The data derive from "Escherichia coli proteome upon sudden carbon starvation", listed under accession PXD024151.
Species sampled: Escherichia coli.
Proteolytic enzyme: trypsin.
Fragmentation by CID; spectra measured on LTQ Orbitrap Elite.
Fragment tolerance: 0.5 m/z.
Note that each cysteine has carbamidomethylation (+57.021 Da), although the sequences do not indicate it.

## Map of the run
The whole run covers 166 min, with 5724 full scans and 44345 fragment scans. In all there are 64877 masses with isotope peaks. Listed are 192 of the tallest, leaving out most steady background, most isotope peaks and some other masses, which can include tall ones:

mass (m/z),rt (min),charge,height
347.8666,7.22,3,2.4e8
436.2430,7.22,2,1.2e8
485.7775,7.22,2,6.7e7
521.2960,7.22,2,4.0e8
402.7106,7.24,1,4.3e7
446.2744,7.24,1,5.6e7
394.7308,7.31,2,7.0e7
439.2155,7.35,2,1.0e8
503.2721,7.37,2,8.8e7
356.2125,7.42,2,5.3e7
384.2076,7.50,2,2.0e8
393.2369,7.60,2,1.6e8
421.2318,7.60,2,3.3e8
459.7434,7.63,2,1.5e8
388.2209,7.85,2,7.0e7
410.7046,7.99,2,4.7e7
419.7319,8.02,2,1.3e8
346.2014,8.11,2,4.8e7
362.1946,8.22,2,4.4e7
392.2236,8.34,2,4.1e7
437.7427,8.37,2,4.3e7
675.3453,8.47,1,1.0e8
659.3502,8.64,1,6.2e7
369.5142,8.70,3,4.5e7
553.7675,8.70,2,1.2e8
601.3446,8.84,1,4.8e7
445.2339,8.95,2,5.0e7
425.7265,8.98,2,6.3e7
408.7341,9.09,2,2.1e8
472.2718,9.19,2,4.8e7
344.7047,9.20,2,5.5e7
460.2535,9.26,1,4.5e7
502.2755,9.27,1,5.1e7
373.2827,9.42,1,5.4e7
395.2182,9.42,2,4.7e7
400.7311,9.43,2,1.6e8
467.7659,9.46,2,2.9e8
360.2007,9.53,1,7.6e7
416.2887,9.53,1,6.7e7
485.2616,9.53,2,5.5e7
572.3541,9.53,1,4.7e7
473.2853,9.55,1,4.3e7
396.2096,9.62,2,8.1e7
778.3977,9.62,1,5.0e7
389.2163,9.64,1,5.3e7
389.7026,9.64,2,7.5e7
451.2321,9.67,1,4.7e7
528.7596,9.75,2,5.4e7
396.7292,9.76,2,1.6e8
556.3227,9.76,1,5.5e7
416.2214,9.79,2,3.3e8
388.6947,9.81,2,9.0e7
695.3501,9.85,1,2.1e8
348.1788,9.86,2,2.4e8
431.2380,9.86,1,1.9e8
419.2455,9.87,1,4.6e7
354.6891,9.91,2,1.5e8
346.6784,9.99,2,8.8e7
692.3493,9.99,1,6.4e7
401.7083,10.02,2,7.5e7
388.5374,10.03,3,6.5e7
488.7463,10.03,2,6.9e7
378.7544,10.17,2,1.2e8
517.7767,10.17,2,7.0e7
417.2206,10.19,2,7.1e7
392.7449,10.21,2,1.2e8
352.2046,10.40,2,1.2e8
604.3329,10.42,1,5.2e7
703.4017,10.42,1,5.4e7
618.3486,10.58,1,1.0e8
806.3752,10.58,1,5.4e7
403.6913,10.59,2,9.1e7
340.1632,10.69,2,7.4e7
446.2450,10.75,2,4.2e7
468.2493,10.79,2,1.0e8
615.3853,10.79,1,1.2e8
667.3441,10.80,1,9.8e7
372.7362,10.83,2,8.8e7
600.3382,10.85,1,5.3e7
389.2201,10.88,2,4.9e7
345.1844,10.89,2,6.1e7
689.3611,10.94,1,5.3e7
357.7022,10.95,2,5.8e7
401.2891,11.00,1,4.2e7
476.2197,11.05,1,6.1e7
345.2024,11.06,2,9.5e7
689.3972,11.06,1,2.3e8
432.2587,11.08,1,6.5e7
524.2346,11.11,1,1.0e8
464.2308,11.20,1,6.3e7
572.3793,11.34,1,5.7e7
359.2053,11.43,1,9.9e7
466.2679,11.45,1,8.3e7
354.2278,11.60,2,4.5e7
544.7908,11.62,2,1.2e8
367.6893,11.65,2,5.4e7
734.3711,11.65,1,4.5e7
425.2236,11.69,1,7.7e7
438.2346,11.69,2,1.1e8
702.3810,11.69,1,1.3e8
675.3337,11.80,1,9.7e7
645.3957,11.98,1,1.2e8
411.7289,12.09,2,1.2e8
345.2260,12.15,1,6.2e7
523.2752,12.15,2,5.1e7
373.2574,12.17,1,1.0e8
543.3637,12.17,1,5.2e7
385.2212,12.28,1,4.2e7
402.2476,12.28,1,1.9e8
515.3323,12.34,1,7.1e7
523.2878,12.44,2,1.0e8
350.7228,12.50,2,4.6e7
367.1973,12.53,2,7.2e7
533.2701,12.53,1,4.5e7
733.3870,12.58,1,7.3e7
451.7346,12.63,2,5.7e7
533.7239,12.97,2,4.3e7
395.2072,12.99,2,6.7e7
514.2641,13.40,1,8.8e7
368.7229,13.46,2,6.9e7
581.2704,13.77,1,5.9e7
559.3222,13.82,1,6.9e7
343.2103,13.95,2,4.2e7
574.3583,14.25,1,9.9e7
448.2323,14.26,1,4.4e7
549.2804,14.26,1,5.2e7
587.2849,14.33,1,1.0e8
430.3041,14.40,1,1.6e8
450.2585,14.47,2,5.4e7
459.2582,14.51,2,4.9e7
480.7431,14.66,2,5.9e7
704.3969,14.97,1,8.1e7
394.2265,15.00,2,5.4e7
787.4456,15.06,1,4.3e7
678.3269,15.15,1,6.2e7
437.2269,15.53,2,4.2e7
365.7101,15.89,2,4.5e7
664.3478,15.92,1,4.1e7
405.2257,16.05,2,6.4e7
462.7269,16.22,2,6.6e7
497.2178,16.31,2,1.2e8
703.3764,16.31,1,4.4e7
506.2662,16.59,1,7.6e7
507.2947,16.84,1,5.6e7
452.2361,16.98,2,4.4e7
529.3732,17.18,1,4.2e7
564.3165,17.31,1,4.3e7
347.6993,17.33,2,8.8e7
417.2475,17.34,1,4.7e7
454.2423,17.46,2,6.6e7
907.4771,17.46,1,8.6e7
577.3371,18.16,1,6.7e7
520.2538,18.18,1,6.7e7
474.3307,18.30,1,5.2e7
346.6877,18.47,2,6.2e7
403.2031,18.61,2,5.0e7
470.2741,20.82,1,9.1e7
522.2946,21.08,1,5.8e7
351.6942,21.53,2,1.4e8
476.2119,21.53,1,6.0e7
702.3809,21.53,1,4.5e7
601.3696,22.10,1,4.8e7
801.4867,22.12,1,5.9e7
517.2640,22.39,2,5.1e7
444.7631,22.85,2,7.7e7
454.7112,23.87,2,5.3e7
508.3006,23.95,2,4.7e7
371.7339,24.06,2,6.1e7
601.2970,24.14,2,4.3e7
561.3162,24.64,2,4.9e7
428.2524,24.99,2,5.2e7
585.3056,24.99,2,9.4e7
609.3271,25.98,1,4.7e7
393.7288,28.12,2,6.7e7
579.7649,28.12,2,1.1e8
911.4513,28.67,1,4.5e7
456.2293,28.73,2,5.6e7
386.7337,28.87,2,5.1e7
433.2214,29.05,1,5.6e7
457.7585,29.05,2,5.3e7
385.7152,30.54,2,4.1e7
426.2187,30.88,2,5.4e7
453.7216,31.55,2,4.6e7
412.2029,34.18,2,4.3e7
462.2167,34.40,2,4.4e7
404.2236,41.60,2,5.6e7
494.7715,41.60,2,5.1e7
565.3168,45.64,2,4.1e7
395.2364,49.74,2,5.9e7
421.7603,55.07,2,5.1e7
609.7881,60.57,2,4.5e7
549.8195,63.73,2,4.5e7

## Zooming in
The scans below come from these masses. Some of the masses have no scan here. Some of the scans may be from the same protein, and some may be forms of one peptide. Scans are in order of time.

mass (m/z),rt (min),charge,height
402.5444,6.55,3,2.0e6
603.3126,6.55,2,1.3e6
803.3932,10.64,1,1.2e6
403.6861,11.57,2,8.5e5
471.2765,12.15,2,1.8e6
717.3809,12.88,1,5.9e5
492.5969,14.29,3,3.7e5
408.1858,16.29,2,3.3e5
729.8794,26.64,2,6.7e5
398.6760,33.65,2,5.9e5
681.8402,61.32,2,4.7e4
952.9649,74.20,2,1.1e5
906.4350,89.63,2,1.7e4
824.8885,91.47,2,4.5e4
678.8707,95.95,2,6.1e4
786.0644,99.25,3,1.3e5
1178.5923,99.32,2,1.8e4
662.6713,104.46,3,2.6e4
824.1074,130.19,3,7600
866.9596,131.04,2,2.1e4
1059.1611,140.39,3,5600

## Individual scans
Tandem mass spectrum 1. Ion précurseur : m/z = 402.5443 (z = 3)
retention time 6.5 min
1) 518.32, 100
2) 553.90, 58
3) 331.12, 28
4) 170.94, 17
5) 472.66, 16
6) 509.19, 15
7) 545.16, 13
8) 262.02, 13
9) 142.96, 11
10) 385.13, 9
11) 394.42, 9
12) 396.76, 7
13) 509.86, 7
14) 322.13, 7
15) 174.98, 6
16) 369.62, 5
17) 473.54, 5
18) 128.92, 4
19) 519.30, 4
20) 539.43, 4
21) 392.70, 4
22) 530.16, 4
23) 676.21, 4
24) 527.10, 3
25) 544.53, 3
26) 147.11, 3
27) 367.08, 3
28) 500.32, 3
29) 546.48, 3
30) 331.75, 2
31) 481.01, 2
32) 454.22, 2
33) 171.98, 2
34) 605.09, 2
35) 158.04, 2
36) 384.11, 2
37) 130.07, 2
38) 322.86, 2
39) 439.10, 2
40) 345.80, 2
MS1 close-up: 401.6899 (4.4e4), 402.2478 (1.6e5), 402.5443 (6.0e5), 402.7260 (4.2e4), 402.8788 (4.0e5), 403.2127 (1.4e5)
Candidates, best first:
#1 VAGTTDKRDDK, confident, 99%
Fragment annotation: 147.11 [y1], 262.02 [y2], 331.12 [y5^2], 518.32 [y9^2], 553.90 [y10^2], 170.94 [b2], 545.16 [b6], 472.66 [b9^2], 530.16 [b10^2], 128.92 [y1-18], 509.19 [y9-18^2], 142.96 [a2]

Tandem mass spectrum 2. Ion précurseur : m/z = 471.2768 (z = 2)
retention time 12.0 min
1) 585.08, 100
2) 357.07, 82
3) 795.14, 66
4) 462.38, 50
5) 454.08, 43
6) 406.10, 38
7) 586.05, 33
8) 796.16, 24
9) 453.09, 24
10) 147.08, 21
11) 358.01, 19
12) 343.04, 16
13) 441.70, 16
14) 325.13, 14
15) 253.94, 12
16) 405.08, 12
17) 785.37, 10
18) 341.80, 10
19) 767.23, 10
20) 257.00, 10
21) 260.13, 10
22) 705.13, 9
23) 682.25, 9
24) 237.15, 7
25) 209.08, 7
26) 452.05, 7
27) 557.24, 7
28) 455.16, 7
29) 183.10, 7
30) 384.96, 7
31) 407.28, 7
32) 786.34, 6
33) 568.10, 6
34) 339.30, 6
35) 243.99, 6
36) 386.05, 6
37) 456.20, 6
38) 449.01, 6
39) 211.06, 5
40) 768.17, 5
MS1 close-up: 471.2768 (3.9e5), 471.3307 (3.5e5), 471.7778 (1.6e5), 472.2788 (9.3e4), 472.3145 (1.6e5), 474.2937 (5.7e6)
Candidates, best first:
#1 RPTTEPLK, confident, 99%
Fragment annotation: 147.08 [y1], 260.13 [y2], 357.07 [y3], 785.37 [y7], 253.94 [b2], 585.08 [b5], 682.25 [b6], 341.80 [b6^2], 795.14 [b7], 237.15 [b2-17], 568.10 [b5-17], 557.24 [a5], 767.23 [y7-18 or a7], 462.38 [precursor-18^2], 358.01 [y3 M+1], 586.05 [b5 M+1], 786.34 [y7 M+1], 796.16 [b7 M+1]

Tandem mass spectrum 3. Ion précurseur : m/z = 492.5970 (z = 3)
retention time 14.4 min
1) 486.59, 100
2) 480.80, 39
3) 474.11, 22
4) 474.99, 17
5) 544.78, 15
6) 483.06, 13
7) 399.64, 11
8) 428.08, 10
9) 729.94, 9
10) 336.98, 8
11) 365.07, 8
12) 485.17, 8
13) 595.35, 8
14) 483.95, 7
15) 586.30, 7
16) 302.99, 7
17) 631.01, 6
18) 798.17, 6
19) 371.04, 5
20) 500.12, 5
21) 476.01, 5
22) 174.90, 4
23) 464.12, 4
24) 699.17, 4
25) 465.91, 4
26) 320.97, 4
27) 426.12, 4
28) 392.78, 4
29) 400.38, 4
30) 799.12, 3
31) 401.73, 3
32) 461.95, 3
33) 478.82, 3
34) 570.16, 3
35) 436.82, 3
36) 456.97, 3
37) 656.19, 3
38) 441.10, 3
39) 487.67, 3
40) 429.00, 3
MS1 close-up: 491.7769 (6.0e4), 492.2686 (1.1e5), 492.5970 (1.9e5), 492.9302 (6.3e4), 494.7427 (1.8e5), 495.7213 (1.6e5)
Candidates, best first:
#1 QSATGTKTDTPIQK, confident, 99%
Fragment annotation: 485.17 [y4], 401.73 [y7^2], 465.91 [y8^2], 595.35 [y11^2], 631.01 [y12^2], 428.08 [b5-17], 544.78 [b11^2 or y10^2], 486.59 [precursor-18^3], 429.00 [b5-17 M+1]

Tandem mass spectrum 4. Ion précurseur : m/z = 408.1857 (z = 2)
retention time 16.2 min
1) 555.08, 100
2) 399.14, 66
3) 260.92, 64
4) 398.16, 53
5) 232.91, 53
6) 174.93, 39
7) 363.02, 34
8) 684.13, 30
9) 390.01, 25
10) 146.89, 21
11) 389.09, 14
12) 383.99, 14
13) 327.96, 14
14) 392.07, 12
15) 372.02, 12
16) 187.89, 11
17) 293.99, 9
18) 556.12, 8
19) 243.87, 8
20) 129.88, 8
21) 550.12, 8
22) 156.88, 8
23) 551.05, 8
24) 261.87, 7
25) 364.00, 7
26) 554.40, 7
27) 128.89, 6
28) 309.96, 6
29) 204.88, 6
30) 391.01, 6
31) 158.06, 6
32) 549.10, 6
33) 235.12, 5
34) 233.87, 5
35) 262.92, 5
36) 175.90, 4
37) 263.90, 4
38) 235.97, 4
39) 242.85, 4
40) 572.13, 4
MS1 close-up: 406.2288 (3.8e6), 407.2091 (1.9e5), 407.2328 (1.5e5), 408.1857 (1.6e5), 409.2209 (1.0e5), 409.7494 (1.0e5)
Candidates, best first:
#1 MEYGSTK, fairly confident, 95%
Fragment annotation: 146.89 [y1], 392.07 [y4], 555.08 [y5], 684.13 [y6], 260.92 [b2], 128.89 [y1-18], 129.88 [y1-17], 242.85 [b2-18], 243.87 [b2-17], 550.12 [b5-18], 232.91 [a2], 399.14 [precursor-18^2], 556.12 [y5 M+1]

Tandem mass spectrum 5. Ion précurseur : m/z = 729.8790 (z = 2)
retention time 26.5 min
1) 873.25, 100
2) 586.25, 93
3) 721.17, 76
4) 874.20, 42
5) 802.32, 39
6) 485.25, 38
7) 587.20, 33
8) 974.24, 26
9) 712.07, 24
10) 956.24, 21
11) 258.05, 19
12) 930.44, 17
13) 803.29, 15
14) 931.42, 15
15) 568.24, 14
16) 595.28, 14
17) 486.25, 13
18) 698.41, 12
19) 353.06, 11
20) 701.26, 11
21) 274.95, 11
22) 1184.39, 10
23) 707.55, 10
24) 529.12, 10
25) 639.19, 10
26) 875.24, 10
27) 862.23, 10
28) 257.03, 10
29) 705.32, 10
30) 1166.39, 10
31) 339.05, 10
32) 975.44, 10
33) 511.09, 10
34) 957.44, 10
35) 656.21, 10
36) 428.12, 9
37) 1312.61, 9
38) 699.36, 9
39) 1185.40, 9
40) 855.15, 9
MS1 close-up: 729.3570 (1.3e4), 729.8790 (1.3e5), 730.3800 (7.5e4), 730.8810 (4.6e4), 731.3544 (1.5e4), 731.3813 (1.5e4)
Candidates, best first:
#1 (pyro)-QSATGTKTDTPIQK, confident, 99%
Fragment annotation: 274.95 [y2], 485.25 [y4], 586.25 [y5], 701.26 [y6], 802.32 [y7], 930.44 [y8], 595.28 [y11^2], 428.12 [b5], 529.12 [b6], 873.25 [b9], 974.24 [b10], 1184.39 [b12], 1312.61 [b13], 257.03 [y2-18], 258.05 [y2-17], 568.24 [y5-18], 353.06 [b4-18], 511.09 [b6-18], 639.19 [b7-18], 956.24 [b10-18], 1166.39 [b12-18], 721.17 [precursor-18^2], 486.25 [y4 M+1], 587.20 [y5 M+1], 803.29 [y7 M+1], 874.20 [b9 M+1], 957.44 [b10-18 M+1], 1185.40 [b12 M+1]

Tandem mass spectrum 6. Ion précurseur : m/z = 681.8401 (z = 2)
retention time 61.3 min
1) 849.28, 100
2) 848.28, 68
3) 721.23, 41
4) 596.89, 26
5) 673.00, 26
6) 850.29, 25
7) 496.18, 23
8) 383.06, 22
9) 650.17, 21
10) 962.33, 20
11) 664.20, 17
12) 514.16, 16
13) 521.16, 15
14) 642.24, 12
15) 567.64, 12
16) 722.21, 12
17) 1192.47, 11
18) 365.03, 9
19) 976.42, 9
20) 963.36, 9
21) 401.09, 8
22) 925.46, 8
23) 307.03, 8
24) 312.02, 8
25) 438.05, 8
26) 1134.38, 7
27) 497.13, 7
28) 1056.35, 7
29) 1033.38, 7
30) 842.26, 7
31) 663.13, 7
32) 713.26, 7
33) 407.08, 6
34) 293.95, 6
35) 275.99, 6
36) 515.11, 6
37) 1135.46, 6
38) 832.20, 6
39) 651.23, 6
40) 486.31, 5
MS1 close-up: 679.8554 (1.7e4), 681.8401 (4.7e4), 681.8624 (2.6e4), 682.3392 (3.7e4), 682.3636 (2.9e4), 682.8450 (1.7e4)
Candidates, best first:
#1 EVTAIQAENMTR, confident, 99%
Fragment annotation: 275.99 [y2], 407.08 [y3], 521.16 [y4], 650.17 [y5], 721.23 [y6], 849.28 [y7], 962.33 [y8], 1033.38 [y9], 1134.38 [y10], 567.64 [y10^2], 401.09 [b4], 514.16 [b5], 642.24 [b6], 713.26 [b7], 842.26 [b8], 832.20 [y7-17], 312.02 [b3-18], 383.06 [b4-18], 496.18 [b5-18], 486.31 [a5], 673.00 [precursor-18^2], 515.11 [b5 M+1], 651.23 [y5 M+1], 722.21 [y6 M+1], 850.29 [y7 M+1], 963.36 [y8 M+1], 1135.46 [y10 M+1]

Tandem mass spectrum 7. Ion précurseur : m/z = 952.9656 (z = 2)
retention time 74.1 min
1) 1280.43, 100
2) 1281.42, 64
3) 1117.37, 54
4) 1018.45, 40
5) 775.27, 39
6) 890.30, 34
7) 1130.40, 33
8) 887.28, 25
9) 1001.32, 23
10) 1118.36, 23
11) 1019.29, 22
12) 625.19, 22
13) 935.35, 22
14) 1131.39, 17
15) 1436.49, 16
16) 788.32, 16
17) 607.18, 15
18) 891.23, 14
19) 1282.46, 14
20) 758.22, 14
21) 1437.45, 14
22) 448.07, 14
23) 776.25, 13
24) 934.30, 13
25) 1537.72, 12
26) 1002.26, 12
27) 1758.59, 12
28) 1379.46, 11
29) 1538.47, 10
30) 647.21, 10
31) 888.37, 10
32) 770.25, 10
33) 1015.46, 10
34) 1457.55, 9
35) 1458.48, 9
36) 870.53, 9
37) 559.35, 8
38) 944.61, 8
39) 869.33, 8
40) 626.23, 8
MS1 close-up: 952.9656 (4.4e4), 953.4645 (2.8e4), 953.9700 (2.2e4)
Candidates, best first:
#1 (pyro)-QKQTGVYVQDQAQWDK, confident, 99%
Fragment annotation: 448.07 [y3], 647.21 [y5], 775.27 [y6], 890.30 [y7], 1018.45 [y8], 1117.37 [y9], 559.35 [y9^2], 1280.43 [y10], 1379.46 [y11], 1436.49 [y12], 1537.72 [y13], 625.19 [b6], 788.32 [b7], 887.28 [b8], 1015.46 [b9], 1130.40 [b10], 1457.55 [b13], 1758.59 [b15], 758.22 [y6-17], 1001.32 [y8-17], 607.18 [b6-18], 770.25 [b7-18], 869.33 [b8-18], 944.61 [precursor-17^2], 626.23 [b6 M+1], 776.25 [y6 M+1], 888.37 [b8 M+1], 891.23 [y7 M+1], 1002.26 [y8-17 M+1], 1019.29 [y8 M+1], 1118.36 [y9 M+1], 1131.39 [b10 M+1], 1281.42 [y10 M+1], 1437.45 [y12 M+1], 1458.48 [b13 M+1]

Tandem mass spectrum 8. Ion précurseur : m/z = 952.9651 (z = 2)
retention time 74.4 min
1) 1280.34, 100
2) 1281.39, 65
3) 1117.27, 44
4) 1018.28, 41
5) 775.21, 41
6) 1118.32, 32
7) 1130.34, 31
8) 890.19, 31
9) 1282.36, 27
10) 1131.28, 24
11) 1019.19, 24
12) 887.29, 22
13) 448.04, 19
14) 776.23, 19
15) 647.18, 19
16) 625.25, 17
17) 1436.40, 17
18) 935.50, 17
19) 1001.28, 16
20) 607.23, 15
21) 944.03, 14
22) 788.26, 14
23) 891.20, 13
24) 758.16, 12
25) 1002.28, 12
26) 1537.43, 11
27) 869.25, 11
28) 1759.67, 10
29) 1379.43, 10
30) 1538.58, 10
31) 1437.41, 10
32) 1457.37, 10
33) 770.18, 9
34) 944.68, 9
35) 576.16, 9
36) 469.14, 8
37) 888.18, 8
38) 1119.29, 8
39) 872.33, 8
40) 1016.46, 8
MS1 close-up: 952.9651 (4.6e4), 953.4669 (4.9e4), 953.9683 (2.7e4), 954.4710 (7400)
Same precursor as scan 7 and at about the same time. Shared peaks include that scan's y6, y7, y8, y9, y10, y11, y12 and y13.
Candidates, best first:
#1 (pyro)-QKQTGVYVQDQAQWDK, confident, 99%
Fragment annotation: 448.04 [y3], 576.16 [y4], 647.18 [y5], 775.21 [y6], 890.19 [y7], 1018.28 [y8], 1117.27 [y9], 1280.34 [y10], 1379.43 [y11], 1436.40 [y12], 1537.43 [y13], 469.14 [b4], 625.25 [b6], 788.26 [b7], 887.29 [b8], 1130.34 [b10], 758.16 [y6-17], 1001.28 [y8-17], 607.23 [b6-18], 770.18 [b7-18], 869.25 [b8-18], 944.03 [precursor-18^2], 776.23 [y6 M+1], 888.18 [b8 M+1], 891.20 [y7 M+1], 1002.28 [y8-17 M+1], 1019.19 [y8 M+1], 1118.32 [y9 M+1], 1131.28 [b10 M+1], 1281.39 [y10 M+1], 1437.41 [y12 M+1], 1538.58 [y13 M+1]

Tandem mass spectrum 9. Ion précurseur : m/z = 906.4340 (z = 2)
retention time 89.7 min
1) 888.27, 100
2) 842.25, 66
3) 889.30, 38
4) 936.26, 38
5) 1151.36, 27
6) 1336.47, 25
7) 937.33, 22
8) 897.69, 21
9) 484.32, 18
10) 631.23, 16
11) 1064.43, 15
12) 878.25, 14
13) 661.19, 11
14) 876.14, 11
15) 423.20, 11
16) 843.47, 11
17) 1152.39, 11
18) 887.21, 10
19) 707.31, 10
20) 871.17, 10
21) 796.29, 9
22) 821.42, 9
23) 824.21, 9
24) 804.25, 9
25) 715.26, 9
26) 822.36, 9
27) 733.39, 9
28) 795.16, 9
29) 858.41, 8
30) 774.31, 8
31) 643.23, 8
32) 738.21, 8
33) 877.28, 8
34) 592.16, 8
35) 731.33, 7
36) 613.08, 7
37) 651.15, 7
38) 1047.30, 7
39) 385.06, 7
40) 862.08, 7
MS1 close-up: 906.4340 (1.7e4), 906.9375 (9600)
Candidates, best first:
#1 GFAAEGQSQNNYLN(deam)GLK, doubtful, 35%
#2 GFAAEGQSQNN(deam)YLNGLK, doubtful, 35%
#3 GFAAEGQSQN(deam)NYLNGLK, doubtful, 30%
Localization is not certain.
Fragment annotation, taking the likeliest candidate: 936.26 [y8], 1064.43 [y9], 1151.36 [y10], 1336.47 [y12], 733.39 [y13^2], 661.19 [b7], 876.14 [b9], 1047.30 [y9-17], 631.23 [y11-18^2], 643.23 [b7-18], 731.33 [b8-17], 804.25 [y7-18 or y15^2], 877.28 [b9 M+1], 937.33 [y8 M+1], 1152.39 [y10 M+1]

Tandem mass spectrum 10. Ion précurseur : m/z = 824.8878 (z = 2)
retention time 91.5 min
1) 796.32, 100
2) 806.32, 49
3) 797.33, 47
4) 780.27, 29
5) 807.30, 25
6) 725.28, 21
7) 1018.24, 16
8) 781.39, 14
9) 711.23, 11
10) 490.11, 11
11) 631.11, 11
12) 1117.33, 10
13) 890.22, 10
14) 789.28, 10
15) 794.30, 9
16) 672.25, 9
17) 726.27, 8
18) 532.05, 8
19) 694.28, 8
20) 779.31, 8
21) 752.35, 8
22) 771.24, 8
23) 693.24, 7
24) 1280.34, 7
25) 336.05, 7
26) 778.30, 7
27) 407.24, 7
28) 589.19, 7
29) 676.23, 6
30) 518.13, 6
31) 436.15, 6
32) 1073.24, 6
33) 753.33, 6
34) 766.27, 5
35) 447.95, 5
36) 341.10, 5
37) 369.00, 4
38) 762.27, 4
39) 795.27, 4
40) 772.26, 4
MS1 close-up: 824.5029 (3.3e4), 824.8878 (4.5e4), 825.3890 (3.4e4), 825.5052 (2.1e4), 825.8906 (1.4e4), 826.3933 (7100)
Compared with scan 8, the neutral mass is about 256.15 Da lighter. The peaks in common include that scan's y3, y7, y8, y9 and y10. Shifted by that mass: scan 8's b6 to 369.00 (b4 here), b7 to 532.05 (b5 here), b8 to 631.11 (b6 here).
Candidates, best first:
#1 (pyro)-QTGVYVQDQAQWDK, fairly confident, 90%
Fragment annotation: 447.95 [y3], 890.22 [y7], 1018.24 [y8], 1117.33 [y9], 1280.34 [y10], 369.00 [b4], 532.05 [b5], 631.11 [b6], 1073.24 [b10], 341.10 [a4]

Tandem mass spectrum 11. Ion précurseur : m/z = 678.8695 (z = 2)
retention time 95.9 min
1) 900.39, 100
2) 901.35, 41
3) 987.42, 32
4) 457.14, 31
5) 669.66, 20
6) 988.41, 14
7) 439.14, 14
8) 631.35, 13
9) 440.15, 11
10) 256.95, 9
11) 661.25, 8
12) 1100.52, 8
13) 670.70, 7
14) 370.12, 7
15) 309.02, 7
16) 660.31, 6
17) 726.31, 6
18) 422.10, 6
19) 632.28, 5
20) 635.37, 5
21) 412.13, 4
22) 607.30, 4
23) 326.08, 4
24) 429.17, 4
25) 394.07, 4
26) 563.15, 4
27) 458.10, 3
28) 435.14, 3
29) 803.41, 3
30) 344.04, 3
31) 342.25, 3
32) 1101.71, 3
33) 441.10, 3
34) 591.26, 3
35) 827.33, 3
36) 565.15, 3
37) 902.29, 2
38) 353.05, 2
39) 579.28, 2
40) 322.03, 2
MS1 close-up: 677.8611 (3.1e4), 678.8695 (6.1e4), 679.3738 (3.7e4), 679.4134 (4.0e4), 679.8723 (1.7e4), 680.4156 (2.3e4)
Candidates, best first:
#1 AGQLSPGDPVLFR, confident, 99%
Fragment annotation: 322.03 [y2], 435.14 [y3], 631.35 [y5], 803.41 [y7], 900.39 [y8], 987.42 [y9], 1100.52 [y10], 256.95 [b3], 370.12 [b4], 457.14 [b5], 726.31 [b8], 353.05 [b4-17], 439.14 [b5-18], 342.25 [a4], 429.17 [a5], 669.66 [precursor-18^2], 458.10 [b5 M+1], 632.28 [y5 M+1], 901.35 [y8 M+1], 988.41 [y9 M+1], 1101.71 [y10 M+1]

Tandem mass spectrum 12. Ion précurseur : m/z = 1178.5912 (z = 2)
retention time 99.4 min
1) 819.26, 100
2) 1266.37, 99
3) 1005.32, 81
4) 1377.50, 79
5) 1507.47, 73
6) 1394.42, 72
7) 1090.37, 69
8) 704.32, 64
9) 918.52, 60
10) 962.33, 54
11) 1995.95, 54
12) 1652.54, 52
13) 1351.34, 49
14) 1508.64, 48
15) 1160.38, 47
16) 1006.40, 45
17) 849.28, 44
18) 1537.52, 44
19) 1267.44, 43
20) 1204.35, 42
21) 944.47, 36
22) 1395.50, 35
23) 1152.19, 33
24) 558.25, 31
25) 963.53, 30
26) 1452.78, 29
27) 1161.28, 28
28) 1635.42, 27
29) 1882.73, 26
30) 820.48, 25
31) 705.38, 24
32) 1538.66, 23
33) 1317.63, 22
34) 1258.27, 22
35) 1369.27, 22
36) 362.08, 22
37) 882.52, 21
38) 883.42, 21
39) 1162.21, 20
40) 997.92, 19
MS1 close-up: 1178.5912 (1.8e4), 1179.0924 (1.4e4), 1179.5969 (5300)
Candidates, best first:
#1 YVVDDEKLQNFSVDTQLQSK, confident, 99%
Fragment annotation: 704.32 [y6], 819.26 [y7], 918.52 [y8], 1005.32 [y9], 1152.19 [y10], 1266.37 [y11], 1394.42 [y12], 1507.47 [y13], 882.52 [y15^2], 849.28 [b7], 962.33 [b8], 1090.37 [b9], 1204.35 [b10], 1351.34 [b11], 1537.52 [b13], 1652.54 [b14], 362.08 [y3 or b3], 997.92 [y17^2 or b17^2], 1635.42 [y14 or b14-17], 705.38 [y6 M+1], 963.53 [b8 M+1], 1006.40 [y9 M+1], 1267.44 [y11 M+1], 1395.50 [y12 M+1], 1508.64 [y13 M+1], 1538.66 [b13 M+1]

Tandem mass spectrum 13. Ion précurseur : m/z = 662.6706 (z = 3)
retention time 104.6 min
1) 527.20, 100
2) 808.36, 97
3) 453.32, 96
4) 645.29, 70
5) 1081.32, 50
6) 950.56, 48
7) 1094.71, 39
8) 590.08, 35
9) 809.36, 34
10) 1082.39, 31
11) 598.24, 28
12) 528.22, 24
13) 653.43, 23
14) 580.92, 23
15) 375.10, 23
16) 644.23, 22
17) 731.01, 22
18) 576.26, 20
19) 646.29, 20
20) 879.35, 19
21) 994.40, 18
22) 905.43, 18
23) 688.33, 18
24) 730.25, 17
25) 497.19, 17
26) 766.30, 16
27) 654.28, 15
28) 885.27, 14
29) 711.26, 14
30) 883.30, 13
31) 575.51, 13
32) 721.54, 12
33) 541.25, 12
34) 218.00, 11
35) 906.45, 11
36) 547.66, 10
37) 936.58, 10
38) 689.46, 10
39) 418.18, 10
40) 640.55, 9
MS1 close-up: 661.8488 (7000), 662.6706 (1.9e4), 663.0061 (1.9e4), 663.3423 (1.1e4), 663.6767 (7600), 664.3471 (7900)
Candidates, best first:
#1 MDKYDLLDSPPLAPPDAK, confident, 99%
Fragment annotation: 218.00 [y2], 527.20 [y5], 598.24 [y6], 711.26 [y7], 808.36 [y8], 905.43 [y9], 453.32 [y9^2], 497.19 [y10^2], 375.10 [b3], 766.30 [b6], 879.35 [b7], 994.40 [b8], 1081.32 [b9], 541.25 [b9^2], 590.08 [b10^2], 730.25 [b13^2], 885.27 [b16^2], 580.92 [b10-18^2 or y16^3], 528.22 [y5 M+1], 809.36 [y8 M+1], 906.45 [y9 M+1], 1082.39 [b9 M+1]

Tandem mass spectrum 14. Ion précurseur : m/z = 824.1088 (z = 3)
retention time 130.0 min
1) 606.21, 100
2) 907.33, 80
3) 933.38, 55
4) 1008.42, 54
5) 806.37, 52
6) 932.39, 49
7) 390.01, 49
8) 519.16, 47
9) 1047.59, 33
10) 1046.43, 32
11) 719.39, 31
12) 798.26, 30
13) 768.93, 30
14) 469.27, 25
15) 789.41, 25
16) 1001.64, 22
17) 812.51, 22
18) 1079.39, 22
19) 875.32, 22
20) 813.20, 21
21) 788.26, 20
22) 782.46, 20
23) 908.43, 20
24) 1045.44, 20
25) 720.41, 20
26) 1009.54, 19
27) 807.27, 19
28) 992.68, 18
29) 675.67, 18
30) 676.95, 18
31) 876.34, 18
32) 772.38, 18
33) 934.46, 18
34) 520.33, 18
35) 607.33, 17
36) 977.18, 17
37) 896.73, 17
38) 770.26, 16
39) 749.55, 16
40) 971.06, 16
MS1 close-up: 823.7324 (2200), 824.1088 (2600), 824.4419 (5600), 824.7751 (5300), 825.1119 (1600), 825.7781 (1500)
Candidates, best first:
#1 INKLPLNPMIEQATSTLSESQR, fairly confident, 90%
Fragment annotation: 390.01 [y3], 519.16 [y4], 606.21 [y5], 719.39 [y6], 907.33 [y8], 1008.42 [y9], 1079.39 [y10], 896.73 [y16^2], 1001.64 [y18^2], 469.27 [b4], 782.46 [b14^2], 933.38 [b17^2], 520.33 [y4 M+1], 607.33 [y5 M+1], 908.43 [y8 M+1], 1009.54 [y9 M+1]

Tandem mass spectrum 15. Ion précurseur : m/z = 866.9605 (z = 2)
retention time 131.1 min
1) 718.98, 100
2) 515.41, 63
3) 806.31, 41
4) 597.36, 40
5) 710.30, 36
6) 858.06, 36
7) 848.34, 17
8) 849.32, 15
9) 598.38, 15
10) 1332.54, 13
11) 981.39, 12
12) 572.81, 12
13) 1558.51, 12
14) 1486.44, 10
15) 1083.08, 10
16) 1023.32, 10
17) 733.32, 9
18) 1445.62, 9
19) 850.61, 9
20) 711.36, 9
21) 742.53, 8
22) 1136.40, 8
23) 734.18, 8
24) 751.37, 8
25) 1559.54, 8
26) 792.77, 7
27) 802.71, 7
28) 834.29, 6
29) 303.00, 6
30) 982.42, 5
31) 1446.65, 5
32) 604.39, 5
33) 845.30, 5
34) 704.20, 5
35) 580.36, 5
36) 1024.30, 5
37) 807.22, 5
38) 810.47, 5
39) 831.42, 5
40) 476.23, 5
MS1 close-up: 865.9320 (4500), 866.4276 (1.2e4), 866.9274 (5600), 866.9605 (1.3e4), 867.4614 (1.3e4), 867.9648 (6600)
Candidates, best first:
#1 (pyro)-QTFNDDYRIPVLIR, confident, 99%
Fragment annotation: 597.36 [y5], 710.30 [y6], 515.41 [y8^2], 572.81 [y9^2], 704.20 [b6], 1023.32 [b8], 1136.40 [b9], 1332.54 [b11], 1445.62 [b12], 580.36 [y5-17], 858.06 [precursor-18^2], 598.38 [y5 M+1], 711.36 [y6 M+1], 1024.30 [b8 M+1], 1446.65 [b12 M+1]

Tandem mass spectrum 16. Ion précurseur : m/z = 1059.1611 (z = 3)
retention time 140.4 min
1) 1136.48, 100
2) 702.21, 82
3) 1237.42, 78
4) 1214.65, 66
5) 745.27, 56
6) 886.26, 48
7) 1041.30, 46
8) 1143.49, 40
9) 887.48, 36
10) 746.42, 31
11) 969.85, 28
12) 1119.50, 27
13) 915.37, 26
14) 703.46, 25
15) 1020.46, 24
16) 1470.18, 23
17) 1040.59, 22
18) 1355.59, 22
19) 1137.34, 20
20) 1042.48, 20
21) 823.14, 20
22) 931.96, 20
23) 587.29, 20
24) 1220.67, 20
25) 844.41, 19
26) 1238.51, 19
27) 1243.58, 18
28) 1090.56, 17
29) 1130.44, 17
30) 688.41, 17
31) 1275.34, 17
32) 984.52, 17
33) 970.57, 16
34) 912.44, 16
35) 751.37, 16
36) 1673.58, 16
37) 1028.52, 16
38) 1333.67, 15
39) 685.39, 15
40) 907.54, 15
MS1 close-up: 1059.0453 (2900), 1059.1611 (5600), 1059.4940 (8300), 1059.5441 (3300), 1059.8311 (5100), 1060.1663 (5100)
Candidates, best first:
#1 GGVNYLFDNGVTPYFSYSESFEPSSQVGK, tentative, 60%
Fragment annotation: 702.21 [y7], 969.85 [y17^2], 1020.46 [y18^2], 751.37 [b7], 1136.48 [b11], 823.14 [b15^2], 912.44 [y16-18^2], 1119.50 [b11-17], 1090.56 [b20-18^2], 587.29 [y6-18 or b6-17], 1237.42 [b12 or b22^2], 1137.34 [b11 M+1]

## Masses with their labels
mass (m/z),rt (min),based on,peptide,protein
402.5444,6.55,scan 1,VAGTTDKRDDK,fhuA
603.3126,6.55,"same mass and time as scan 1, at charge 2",VAGTTDKRDDK,fhuA
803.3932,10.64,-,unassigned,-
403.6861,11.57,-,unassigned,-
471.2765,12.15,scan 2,RPTTEPLK,fhuA
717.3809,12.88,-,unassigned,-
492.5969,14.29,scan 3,QSATGTKTDTPIQK,fhuA
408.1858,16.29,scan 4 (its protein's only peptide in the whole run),MEYGSTK,drpB (rests on one peptide)
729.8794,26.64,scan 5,(pyro)-QSATGTKTDTPIQK,fhuA
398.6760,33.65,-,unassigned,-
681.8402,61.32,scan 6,EVTAIQAENMTR,cobT
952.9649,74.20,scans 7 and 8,(pyro)-QKQTGVYVQDQAQWDK,fhuA
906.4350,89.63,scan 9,GFAAEGQSQNNYLN(deam)GLK (site uncertain),fhuA
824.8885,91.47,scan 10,(pyro)-QTGVYVQDQAQWDK,fhuA
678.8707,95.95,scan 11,AGQLSPGDPVLFR,pqiB
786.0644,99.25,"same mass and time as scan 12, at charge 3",YVVDDEKLQNFSVDTQLQSK,fhuA
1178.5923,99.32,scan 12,YVVDDEKLQNFSVDTQLQSK,fhuA
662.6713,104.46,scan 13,MDKYDLLDSPPLAPPDAK,pqiB
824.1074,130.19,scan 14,INKLPLNPMIEQATSTLSESQR,pqiB
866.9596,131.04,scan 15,(pyro)-QTFNDDYRIPVLIR,pqiB
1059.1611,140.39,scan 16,GGVNYLFDNGVTPYFSYSESFEPSSQVGK (uncertain),"fhuA, if the peptide is right"

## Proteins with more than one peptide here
- Scans 1, 2, 3, 5, 7, 8, 9, 10 and 12: 7 peptides of Ferrichrome outer membrane transporter/phage receptor (fhuA, P06971). These scans cover residues 65-78, 127-143, 188-195, 378-397, 462-477 and 497-507 of its 747 residues. Scan 16 may belong here too.
- Scans 11, 13, 14 and 15: 4 peptides of Intermembrane transport protein PqiB (pqiB, P43671). These scans cover residues 139-156, 167-179, 327-340 and 428-449 of its 546 residues.